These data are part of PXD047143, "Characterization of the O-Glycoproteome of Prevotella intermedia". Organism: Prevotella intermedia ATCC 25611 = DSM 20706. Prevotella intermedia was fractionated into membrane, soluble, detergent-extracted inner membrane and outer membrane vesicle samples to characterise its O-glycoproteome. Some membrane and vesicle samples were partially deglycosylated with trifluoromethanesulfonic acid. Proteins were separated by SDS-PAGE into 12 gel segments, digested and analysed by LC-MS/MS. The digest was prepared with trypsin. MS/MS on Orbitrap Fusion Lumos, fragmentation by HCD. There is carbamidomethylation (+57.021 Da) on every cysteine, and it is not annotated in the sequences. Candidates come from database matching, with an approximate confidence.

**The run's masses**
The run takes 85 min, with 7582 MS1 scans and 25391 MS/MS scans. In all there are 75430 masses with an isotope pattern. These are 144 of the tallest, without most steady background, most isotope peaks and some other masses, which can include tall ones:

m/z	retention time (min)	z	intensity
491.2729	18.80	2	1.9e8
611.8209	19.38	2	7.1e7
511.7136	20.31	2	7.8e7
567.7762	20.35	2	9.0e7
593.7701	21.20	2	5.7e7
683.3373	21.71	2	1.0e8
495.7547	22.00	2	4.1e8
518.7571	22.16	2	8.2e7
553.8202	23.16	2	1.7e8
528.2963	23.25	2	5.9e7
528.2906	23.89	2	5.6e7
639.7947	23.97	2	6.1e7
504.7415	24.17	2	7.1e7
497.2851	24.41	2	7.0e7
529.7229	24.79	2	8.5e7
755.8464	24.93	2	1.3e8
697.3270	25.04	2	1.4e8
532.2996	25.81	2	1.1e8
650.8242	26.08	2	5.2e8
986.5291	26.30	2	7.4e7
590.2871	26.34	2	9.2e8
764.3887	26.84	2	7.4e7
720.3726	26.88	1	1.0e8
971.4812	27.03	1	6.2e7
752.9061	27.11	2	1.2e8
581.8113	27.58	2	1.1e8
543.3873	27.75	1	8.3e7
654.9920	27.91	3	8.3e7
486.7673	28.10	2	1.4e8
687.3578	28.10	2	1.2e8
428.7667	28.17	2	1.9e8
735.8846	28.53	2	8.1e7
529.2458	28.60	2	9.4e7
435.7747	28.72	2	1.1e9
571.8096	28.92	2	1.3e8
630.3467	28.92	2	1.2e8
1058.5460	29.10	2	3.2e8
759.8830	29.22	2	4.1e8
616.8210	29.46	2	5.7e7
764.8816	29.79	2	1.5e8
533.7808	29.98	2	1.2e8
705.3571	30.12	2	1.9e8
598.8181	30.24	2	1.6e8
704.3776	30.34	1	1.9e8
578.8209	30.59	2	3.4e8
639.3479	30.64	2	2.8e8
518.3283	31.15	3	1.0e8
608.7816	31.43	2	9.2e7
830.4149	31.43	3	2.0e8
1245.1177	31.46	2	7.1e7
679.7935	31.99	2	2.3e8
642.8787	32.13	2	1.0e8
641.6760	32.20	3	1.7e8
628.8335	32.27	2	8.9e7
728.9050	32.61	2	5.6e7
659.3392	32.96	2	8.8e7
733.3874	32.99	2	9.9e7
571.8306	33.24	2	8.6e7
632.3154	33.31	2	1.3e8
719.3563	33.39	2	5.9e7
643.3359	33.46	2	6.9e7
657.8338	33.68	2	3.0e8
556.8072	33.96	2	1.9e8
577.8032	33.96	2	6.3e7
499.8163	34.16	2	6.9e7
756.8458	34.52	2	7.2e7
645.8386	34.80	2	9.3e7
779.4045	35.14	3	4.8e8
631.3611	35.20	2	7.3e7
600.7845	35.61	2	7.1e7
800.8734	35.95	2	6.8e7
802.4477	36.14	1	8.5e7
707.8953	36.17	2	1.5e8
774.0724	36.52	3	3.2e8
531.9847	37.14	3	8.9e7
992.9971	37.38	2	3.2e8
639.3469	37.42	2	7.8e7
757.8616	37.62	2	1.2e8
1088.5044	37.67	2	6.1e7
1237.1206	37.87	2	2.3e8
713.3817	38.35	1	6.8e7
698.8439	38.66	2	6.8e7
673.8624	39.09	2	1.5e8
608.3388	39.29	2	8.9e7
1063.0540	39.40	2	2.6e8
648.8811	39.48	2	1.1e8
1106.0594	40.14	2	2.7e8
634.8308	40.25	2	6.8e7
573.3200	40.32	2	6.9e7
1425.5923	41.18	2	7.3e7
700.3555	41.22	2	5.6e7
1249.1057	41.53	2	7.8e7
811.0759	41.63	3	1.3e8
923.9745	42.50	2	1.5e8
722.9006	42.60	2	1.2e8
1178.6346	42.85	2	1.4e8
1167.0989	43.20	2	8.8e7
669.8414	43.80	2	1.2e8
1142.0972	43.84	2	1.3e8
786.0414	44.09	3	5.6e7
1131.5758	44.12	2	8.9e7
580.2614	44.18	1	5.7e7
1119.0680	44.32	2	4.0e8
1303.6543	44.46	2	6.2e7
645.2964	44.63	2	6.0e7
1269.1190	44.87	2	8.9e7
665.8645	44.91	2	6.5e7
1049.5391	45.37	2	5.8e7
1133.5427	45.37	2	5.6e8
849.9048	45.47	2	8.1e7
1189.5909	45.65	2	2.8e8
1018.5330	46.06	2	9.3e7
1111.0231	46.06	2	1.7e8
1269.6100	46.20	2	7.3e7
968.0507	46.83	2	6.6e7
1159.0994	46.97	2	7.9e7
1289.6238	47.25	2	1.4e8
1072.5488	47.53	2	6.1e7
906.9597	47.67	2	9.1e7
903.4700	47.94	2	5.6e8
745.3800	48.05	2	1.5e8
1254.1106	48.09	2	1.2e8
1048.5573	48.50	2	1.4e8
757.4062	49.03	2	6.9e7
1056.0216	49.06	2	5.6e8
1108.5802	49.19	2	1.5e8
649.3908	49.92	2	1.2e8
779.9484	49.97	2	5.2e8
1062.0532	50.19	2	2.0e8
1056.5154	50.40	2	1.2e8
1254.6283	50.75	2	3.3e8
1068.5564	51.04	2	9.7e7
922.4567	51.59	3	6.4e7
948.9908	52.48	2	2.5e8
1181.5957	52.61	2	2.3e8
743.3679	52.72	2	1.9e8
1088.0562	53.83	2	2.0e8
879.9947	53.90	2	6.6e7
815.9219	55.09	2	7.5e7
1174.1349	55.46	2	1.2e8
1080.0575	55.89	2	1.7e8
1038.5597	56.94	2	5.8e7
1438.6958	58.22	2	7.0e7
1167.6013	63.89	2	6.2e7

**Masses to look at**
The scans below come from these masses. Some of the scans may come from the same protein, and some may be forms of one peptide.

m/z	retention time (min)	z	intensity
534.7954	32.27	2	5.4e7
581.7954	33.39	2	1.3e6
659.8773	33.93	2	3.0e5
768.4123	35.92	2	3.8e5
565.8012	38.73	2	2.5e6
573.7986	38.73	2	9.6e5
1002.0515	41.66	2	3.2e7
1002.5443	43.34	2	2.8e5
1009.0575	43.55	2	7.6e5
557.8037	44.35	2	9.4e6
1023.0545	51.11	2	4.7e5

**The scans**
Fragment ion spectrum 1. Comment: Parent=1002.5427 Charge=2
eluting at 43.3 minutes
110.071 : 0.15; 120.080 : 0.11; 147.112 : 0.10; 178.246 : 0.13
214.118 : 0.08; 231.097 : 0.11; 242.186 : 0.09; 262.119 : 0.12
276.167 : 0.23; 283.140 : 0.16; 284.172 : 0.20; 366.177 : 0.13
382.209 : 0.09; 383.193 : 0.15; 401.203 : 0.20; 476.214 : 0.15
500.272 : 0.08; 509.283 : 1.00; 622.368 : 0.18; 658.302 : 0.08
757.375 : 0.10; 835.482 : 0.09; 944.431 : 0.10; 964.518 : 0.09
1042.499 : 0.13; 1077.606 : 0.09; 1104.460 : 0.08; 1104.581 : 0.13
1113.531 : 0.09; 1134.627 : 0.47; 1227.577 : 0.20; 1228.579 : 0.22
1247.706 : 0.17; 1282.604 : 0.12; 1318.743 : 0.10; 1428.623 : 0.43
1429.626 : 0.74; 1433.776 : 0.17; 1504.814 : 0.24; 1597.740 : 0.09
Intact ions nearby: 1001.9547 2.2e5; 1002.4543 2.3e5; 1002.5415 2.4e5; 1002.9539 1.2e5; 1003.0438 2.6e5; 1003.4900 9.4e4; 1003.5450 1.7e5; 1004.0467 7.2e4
Identified fragments: [(147.112, "y1"), (284.172, "y2"), (509.283, "y4"), (622.368, "y5"), (835.482, "y7"), (964.518, "y8"), (1077.606, "y9"), (1134.627, "y10"), (1247.706, "y11"), (1318.743, "y12"), (1433.776, "y13"), (1504.814, "y14"), (401.203, "b4"), (500.272, "b5"), (757.375, "b8"), (383.193, "b4-H2O"), (214.118, "internal-NV"), (231.097, "internal-TE"), (110.071, "immonium H")]
Putative peptide: VATEVAN(+0.98)AIGLENVLPQHK (99%)

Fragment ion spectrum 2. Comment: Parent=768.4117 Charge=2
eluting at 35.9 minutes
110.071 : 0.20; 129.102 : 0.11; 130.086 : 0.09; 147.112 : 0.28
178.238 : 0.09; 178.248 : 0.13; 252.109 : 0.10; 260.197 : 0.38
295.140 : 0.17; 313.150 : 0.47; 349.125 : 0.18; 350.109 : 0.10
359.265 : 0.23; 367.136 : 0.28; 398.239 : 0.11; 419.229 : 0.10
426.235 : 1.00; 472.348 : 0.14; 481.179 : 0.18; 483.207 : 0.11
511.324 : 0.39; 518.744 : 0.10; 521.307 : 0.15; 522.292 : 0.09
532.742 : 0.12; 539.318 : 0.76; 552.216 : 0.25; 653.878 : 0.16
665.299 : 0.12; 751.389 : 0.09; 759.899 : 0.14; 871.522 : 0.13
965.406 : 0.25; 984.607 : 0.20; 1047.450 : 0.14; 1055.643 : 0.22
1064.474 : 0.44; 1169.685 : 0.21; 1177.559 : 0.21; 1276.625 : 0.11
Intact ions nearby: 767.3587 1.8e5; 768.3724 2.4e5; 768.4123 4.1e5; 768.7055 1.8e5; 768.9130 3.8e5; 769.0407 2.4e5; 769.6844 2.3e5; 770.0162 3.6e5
Identified fragments: [(147.112, "y1"), (260.197, "y2"), (359.265, "y3"), (472.348, "y4"), (871.522, "y8"), (984.607, "y9"), (1055.643, "y10"), (1169.685, "y11"), (653.878, "y12^2+"), (367.136, "b3"), (481.179, "b4"), (552.216, "b5"), (665.299, "b6"), (965.406, "b9"), (483.207, "b9^2+"), (1064.474, "b10"), (532.742, "b10^2+"), (1177.559, "b11"), (1276.625, "b12"), (129.102, "y1-H2O"), (130.086, "y1-NH3"), (349.125, "b3-H2O"), (350.109, "b3-NH3"), (1047.450, "b10-NH3"), (759.899, "parent-NH3^2+"), (252.109, "internal-NH"), (110.071, "immonium H")]
Putative peptide: DNHNALENGVIVLK (99%)

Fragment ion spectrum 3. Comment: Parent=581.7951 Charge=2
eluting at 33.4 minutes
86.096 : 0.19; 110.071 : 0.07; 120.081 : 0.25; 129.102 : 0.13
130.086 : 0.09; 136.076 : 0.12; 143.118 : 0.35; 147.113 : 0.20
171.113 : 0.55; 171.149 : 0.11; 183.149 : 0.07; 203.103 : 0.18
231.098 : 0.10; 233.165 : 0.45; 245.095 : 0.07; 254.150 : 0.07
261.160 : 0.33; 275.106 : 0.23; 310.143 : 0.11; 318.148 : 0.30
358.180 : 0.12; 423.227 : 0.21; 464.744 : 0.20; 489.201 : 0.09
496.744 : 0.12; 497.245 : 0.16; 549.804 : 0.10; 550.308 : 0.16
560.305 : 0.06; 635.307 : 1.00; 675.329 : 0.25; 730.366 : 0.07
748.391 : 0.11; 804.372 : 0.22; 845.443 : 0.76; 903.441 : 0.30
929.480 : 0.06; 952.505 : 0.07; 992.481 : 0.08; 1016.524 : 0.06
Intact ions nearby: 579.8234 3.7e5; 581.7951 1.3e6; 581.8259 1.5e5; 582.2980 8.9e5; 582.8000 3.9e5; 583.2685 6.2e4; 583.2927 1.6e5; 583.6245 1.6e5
Identified fragments: [(147.113, "y1"), (310.143, "y2"), (423.227, "y3"), (635.307, "y5"), (748.391, "y6"), (845.443, "y7"), (992.481, "y8"), (496.744, "y8^2+"), (171.113, "b2"), (318.148, "b3"), (129.102, "y1-H2O"), (130.086, "y1-NH3"), (464.744, "y8-CH4SO^2+"), (254.150, "b3-CH4SO"), (143.118, "a2"), (245.095, "internal-M(+15.99)P"), (358.180, "internal-M(+15.99)PL"), (489.201, "internal-PDLM(+31.99)"), (86.096, "immonium L/I")]
Putative peptide: AVM(+15.99)PLPDLM(+31.99)K (90%)

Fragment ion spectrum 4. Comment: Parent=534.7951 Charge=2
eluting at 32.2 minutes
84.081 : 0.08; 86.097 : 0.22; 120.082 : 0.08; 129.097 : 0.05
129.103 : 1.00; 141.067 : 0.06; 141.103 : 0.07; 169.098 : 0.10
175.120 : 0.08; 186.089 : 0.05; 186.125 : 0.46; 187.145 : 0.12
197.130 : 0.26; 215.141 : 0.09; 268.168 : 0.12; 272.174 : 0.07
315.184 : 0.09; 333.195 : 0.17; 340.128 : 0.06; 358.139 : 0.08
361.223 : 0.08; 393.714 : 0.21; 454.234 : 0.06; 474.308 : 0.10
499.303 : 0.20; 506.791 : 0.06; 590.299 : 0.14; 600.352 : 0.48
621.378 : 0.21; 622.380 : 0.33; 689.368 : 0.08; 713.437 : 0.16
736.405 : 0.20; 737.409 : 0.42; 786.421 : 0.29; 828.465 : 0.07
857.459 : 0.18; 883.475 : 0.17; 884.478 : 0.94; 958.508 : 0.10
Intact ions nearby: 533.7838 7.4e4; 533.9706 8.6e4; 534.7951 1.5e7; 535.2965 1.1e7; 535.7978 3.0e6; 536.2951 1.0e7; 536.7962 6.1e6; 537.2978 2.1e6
Identified fragments: [(175.120, "y1"), (361.223, "y3"), (474.308, "y4"), (621.378, "y5"), (736.405, "y6"), (883.475, "y7"), (186.125, "b2"), (333.195, "b3"), (169.098, "b2-NH3"), (315.184, "b3-H2O"), (84.081, "immonium K-NH3"), (86.097, "immonium L/I"), (120.082, "immonium F")]
Putative peptide: GKFDFIVSR (99%)

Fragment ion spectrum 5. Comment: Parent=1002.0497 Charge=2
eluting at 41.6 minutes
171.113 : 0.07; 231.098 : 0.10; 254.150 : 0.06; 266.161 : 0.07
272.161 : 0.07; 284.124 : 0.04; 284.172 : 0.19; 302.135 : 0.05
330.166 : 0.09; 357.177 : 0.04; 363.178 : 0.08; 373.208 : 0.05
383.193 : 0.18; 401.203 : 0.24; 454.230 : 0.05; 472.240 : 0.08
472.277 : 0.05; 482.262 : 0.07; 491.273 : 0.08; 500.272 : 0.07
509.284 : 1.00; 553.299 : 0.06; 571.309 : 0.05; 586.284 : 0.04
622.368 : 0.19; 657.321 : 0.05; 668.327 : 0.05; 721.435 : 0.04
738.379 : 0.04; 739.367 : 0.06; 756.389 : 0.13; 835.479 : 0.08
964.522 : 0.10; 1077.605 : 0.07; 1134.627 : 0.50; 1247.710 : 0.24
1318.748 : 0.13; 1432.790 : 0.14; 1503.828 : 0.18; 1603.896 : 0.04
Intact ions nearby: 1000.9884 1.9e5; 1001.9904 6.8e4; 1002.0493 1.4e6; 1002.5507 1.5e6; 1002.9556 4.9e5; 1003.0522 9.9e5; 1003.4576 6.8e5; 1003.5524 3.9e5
Relative to scan 1, the neutral mass is about 0.99 Da lighter. The peaks in common include scan 1's y4, y5, y7, y8, y9, y10, y11 and y12. Shifted by that mass: scan 1's b8 to 756.389, y13 to 1432.790, y14 to 1503.828.
Identified fragments: [(284.172, "y2"), (509.284, "y4"), (622.368, "y5"), (721.435, "y6"), (835.479, "y7"), (964.522, "y8"), (1077.605, "y9"), (1134.627, "y10"), (1247.710, "y11"), (1318.748, "y12"), (1432.790, "y13"), (1503.828, "y14"), (171.113, "b2"), (272.161, "b3"), (401.203, "b4"), (500.272, "b5"), (571.309, "b6"), (756.389, "b8"), (266.161, "y2-H2O"), (491.273, "y4-H2O"), (254.150, "b3-H2O"), (383.193, "b4-H2O"), (482.262, "b5-H2O"), (553.299, "b6-H2O"), (668.327, "b7-NH3"), (738.379, "b8-H2O"), (739.367, "b8-NH3"), (373.208, "a4"), (472.277, "a5"), (231.098, "internal-TE"), (284.124, "internal-ATE-H2O"), (302.135, "internal-ATE"), (330.166, "internal-TEV"), (357.177, "internal-LEN"), (363.178, "internal-PQH")]
Putative peptide: VATEVANAIGLENVLPQHK (99%)

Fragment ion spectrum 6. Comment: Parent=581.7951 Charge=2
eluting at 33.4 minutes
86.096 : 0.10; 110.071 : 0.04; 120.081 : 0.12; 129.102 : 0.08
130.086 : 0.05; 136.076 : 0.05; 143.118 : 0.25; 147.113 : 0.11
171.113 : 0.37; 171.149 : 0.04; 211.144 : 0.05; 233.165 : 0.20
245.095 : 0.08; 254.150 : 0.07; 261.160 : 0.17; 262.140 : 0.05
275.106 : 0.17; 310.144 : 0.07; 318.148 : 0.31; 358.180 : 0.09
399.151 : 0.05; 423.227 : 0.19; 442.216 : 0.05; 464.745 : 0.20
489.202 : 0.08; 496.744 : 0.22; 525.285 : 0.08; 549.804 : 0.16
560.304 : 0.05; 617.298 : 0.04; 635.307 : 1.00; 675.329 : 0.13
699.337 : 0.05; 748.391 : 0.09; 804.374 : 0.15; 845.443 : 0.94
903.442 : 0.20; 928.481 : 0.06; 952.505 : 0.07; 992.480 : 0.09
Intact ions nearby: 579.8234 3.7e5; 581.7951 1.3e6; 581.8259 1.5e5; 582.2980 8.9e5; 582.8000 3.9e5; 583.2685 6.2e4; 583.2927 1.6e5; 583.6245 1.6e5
Same precursor as scan 3 and at about the same time. Recurring here: scan 3's y1, y2, y3, y5, y6, y7, y8 and y8^2+.
Identified fragments: [(147.113, "y1"), (310.144, "y2"), (423.227, "y3"), (635.307, "y5"), (748.391, "y6"), (845.443, "y7"), (992.480, "y8"), (496.744, "y8^2+"), (171.113, "b2"), (318.148, "b3"), (129.102, "y1-H2O"), (130.086, "y1-NH3"), (617.298, "y5-H2O"), (928.481, "y8-CH4SO"), (464.745, "y8-CH4SO^2+"), (254.150, "b3-CH4SO"), (143.118, "a2"), (211.144, "internal-PL"), (245.095, "internal-M(+15.99)P"), (358.180, "internal-M(+15.99)PL"), (489.202, "internal-PDLM(+31.99)"), (699.337, "internal-PLPDLM(+31.99)"), (86.096, "immonium L/I")]
Putative peptide: AVM(+15.99)PLPDLM(+31.99)K (90%)

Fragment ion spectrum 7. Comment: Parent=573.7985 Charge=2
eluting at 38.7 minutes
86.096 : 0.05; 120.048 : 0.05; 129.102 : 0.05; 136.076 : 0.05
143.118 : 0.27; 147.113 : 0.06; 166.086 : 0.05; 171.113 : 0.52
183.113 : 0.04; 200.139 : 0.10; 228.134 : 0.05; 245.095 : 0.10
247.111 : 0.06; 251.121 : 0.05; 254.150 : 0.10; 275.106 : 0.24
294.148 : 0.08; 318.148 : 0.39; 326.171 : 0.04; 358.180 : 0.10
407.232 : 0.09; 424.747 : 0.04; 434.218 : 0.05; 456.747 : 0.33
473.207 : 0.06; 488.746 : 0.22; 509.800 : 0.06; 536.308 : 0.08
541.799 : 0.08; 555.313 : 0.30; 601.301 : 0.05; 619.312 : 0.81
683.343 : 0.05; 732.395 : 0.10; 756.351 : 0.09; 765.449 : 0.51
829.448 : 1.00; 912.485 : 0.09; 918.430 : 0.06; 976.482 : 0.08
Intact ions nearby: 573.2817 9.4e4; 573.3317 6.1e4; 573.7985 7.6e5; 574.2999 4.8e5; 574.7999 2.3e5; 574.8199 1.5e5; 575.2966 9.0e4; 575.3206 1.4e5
Relative to scan 3, the neutral mass is about 15.99 Da lighter. Shared peaks include scan 3's b2, b3 and y1. Shifted by that mass: that scan's y2 to 294.148, y3 to 407.232, y5 to 619.312, y6 to 732.395, y7 to 829.448.
Identified fragments: [(147.113, "y1"), (294.148, "y2"), (407.232, "y3"), (619.312, "y5"), (732.395, "y6"), (829.448, "y7"), (976.482, "y8"), (488.746, "y8^2+"), (171.113, "b2"), (318.148, "b3"), (129.102, "y1-H2O"), (555.313, "y5-CH4SO"), (601.301, "y5-H2O"), (765.449, "y7-CH4SO"), (912.485, "y8-CH4SO"), (456.747, "y8-CH4SO^2+"), (254.150, "b3-CH4SO"), (143.118, "a2"), (541.799, "parent-CH4SO^2+"), (245.095, "internal-M(+15.99)P"), (247.111, "internal-VM(+15.99)"), (326.171, "internal-LPD"), (358.180, "internal-M(+15.99)PL"), (473.207, "internal-PDLM(+15.99)"), (536.308, "internal-PLPDL"), (683.343, "internal-PLPDLM(+15.99)"), (86.096, "immonium L/I")]
Putative peptide: AVM(+15.99)PLPDLM(+15.99)K (99%)

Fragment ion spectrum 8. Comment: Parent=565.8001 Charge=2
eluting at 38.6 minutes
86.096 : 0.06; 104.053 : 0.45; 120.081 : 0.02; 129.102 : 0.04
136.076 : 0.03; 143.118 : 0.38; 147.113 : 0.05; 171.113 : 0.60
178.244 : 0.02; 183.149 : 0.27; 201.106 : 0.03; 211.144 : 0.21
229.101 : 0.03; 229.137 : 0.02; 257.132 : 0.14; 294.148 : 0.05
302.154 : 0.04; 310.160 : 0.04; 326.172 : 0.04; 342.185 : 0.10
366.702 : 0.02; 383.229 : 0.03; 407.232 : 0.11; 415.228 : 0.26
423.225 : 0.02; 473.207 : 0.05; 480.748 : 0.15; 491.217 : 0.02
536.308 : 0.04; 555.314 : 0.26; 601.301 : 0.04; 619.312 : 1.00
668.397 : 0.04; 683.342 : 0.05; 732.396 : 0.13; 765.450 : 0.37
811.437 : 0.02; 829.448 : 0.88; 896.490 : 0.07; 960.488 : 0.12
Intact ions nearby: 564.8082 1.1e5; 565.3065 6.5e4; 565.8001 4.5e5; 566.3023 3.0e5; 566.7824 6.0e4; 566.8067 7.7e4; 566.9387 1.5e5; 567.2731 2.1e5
Compared with scan 7, this peptide measures about 16.00 Da lighter. Recurring here: scan 7's b2, y1, y2, y3, y5, y6 and y7. Moved by the same mass, divided by the ion's charge: scan 7's b3 to 302.154, y8 to 960.488, y8^2+ to 480.748.
Identified fragments: [(147.113, "y1"), (294.148, "y2"), (407.232, "y3"), (619.312, "y5"), (310.160, "y5^2+"), (732.396, "y6"), (366.702, "y6^2+"), (829.448, "y7"), (415.228, "y7^2+"), (960.488, "y8"), (480.748, "y8^2+"), (171.113, "b2"), (302.154, "b3"), (129.102, "y1-H2O"), (555.314, "y5-CH4SO"), (601.301, "y5-H2O"), (668.397, "y6-CH4SO"), (765.450, "y7-CH4SO"), (811.437, "y7-H2O"), (383.229, "y7-CH4SO^2+"), (896.490, "y8-CH4SO"), (143.118, "a2"), (183.149, "internal-PL-CO"), (201.106, "internal-MP-CO"), (211.144, "internal-PL"), (229.101, "internal-MP"), (326.172, "internal-LPD"), (342.185, "internal-MPL"), (423.225, "internal-PLPD"), (473.207, "internal-PDLM(+15.99)"), (536.308, "internal-PLPDL"), (683.342, "internal-PLPDLM(+15.99)"), (86.096, "immonium L/I"), (104.053, "immonium M")]
Putative peptide: AVMPLPDLM(+15.99)K (99%)

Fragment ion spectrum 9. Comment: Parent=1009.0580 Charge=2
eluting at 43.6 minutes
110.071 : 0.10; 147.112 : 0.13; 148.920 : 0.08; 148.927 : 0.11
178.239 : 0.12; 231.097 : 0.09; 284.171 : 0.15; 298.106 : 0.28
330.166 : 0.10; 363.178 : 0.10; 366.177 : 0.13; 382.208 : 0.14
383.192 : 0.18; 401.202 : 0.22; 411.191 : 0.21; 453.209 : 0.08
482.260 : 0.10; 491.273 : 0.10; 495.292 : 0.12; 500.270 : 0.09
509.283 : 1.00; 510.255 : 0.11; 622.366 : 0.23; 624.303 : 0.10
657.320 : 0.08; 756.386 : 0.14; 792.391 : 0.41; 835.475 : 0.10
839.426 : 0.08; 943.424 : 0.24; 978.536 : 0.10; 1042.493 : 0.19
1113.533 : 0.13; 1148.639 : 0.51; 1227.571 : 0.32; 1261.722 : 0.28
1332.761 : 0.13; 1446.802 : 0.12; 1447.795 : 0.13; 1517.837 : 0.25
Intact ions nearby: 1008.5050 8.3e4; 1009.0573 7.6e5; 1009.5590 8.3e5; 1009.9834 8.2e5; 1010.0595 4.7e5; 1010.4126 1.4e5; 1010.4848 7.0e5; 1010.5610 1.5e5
Relative to scan 5, this peptide measures about 14.02 Da heavier. Shared peaks include scan 5's b4, b5, b8, y2, y4, y5 and y7. Moved by the same mass: scan 5's y8 to 978.536, y10 to 1148.639, y11 to 1261.722, y12 to 1332.761, y13 to 1446.802.
Identified fragments: [(147.112, "y1"), (284.171, "y2"), (509.283, "y4"), (622.366, "y5"), (835.475, "y7"), (978.536, "y8"), (1148.639, "y10"), (1261.722, "y11"), (1332.761, "y12"), (1446.802, "y13"), (1517.837, "y14"), (401.202, "b4"), (500.270, "b5"), (756.386, "b8"), (491.273, "y4-H2O"), (383.192, "b4-H2O"), (482.260, "b5-H2O"), (231.097, "internal-TE"), (330.166, "internal-TEV"), (363.178, "internal-PQH"), (110.071, "immonium H"), (1447.795, "y13 isotope")]
Putative peptide: VATEVANAIGLE(+14.02)NVLPQHK (90%)

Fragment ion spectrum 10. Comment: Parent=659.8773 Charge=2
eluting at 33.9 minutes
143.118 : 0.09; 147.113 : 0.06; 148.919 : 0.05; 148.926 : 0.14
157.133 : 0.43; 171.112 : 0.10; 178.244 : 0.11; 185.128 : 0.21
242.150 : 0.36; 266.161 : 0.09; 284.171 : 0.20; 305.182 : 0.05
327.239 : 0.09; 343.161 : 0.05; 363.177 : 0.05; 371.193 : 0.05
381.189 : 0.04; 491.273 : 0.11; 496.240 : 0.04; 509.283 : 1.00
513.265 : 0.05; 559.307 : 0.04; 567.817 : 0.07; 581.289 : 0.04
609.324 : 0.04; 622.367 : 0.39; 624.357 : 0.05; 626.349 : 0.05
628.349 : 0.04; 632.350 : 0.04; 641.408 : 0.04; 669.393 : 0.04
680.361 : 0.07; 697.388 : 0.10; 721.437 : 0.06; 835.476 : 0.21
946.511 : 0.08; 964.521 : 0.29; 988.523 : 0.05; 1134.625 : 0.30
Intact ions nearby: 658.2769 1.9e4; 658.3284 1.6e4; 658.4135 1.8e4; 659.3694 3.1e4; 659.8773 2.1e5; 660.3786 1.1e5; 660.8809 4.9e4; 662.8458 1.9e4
Compared with scan 5, this peptide measures about 684.34 Da lighter. Shared peaks include that scan's y2, y4, y5, y6, y7, y8 and y10.
Identified fragments: [(147.113, "y1"), (284.171, "y2"), (509.283, "y4"), (622.367, "y5"), (721.437, "y6"), (835.476, "y7"), (964.521, "y8"), (1134.625, "y10"), (567.817, "y10^2+"), (624.357, "y11^2+"), (185.128, "b2"), (242.150, "b3"), (697.388, "b7"), (266.161, "y2-H2O"), (491.273, "y4-H2O"), (946.511, "y8-H2O"), (559.307, "y10-NH3^2+"), (581.289, "b6-NH3"), (680.361, "b7-NH3"), (157.133, "a2"), (669.393, "a7"), (143.118, "internal-IG-CO"), (171.112, "internal-IG"), (343.161, "internal-ENV"), (363.177, "internal-PQH")]
Putative peptide: AIGLENVLPQHK (99%)

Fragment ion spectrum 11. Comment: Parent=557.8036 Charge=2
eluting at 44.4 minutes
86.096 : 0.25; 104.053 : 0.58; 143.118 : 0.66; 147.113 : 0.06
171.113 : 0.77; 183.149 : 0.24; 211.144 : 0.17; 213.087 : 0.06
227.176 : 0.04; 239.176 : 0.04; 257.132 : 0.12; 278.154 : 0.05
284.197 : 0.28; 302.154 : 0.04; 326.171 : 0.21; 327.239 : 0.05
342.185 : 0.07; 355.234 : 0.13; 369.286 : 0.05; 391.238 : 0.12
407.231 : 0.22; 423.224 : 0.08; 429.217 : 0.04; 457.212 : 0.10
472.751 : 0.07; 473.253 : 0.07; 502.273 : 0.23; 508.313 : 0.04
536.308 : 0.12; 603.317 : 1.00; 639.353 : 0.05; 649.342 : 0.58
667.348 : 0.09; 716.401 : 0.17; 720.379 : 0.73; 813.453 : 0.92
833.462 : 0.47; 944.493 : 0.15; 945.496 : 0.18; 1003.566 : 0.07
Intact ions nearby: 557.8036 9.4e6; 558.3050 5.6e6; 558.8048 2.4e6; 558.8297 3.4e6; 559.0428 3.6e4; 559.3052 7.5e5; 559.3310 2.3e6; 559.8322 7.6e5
Relative to scan 8, this peptide measures about 15.99 Da lighter. Recurring here: that scan's b2, b3 and y1. Moved by the same mass: that scan's y2 to 278.154, y3 to 391.238, y5 to 603.317, y6 to 716.401, y7 to 813.453.
Identified fragments: [(147.113, "y1"), (278.154, "y2"), (391.238, "y3"), (603.317, "y5"), (716.401, "y6"), (813.453, "y7"), (407.231, "y7^2+"), (944.493, "y8"), (472.751, "y8^2+"), (171.113, "b2"), (302.154, "b3"), (143.118, "a2"), (183.149, "internal-PL-CO"), (211.144, "internal-PL"), (213.087, "internal-PD"), (326.171, "internal-LPD"), (342.185, "internal-MPL"), (423.224, "internal-PLPD"), (457.212, "internal-PDLM"), (536.308, "internal-PLPDL"), (667.348, "internal-PLPDLM"), (86.096, "immonium L/I"), (104.053, "immonium M"), (473.253, "y8^2+ isotope")]
Putative peptide: AVMPLPDLMK (99%)

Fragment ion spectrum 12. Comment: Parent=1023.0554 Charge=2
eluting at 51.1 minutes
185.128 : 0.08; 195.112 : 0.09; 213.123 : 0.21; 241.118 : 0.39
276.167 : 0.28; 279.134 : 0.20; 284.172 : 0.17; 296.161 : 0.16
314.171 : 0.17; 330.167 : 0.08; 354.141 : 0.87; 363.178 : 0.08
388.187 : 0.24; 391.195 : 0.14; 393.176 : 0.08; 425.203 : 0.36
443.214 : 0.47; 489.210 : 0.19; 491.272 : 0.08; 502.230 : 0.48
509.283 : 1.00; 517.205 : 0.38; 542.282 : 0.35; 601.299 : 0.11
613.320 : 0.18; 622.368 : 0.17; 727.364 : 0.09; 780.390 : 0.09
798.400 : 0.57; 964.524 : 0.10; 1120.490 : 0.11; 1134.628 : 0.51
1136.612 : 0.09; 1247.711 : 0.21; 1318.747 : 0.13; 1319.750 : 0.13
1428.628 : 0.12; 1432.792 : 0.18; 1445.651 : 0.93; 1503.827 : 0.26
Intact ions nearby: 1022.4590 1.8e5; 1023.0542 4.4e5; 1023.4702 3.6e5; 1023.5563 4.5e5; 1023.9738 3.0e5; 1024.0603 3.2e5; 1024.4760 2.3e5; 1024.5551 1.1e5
Compared with scan 5, the neutral mass is about 42.01 Da heavier. Shared peaks include that scan's y4, y5, y8, y10, y11, y12, y13 and y14. Shifted by that mass: that scan's b2 to 213.123, b3 to 314.171, b4 to 443.214, b5 to 542.282, b6 to 613.320.
Identified fragments: [(284.172, "y2"), (509.283, "y4"), (622.368, "y5"), (964.524, "y8"), (1134.628, "y10"), (1247.711, "y11"), (1318.747, "y12"), (1432.792, "y13"), (1503.827, "y14"), (213.123, "b2"), (314.171, "b3"), (443.214, "b4"), (542.282, "b5"), (613.320, "b6"), (727.364, "b7"), (798.400, "b8"), (491.272, "y4-H2O"), (195.112, "b2-H2O"), (296.161, "b3-H2O"), (425.203, "b4-H2O"), (780.390, "b8-H2O"), (185.128, "a2"), (330.167, "internal-TEV"), (363.178, "internal-PQH"), (1319.750, "y12 isotope")]
Putative peptide: (+42.01)-VATEVANAIGLENVLPQHK (90%)

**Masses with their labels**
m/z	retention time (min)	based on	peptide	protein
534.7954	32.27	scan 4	GKFDFIVSR	rsmG
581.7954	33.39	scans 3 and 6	AVM(+15.99)PLPDLM(+31.99)K	rsmG
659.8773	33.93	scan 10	AIGLENVLPQHK	rsmG
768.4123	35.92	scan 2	DNHNALENGVIVLK	rsmG
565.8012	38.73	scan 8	AVMPLPDLM(+15.99)K	rsmG
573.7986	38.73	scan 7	AVM(+15.99)PLPDLM(+15.99)K	rsmG
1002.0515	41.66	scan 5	VATEVANAIGLENVLPQHK	rsmG
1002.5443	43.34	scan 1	VATEVAN(+0.98)AIGLENVLPQHK	rsmG
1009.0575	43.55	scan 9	VATEVANAIGLE(+14.02)NVLPQHK	rsmG
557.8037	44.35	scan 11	AVMPLPDLMK	rsmG
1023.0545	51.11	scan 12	(+42.01)-VATEVANAIGLENVLPQHK	rsmG

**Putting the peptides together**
- Scans 1, 2, 3, 4, 5, 6, 7, 8, 9, 10, 11 and 12: 5 peptides of Ribosomal RNA small subunit methyltransferase G (rsmG, A0A1P8JP14). These scans cover residues 103-121, 128-146 and 155-168 of its 208 residues.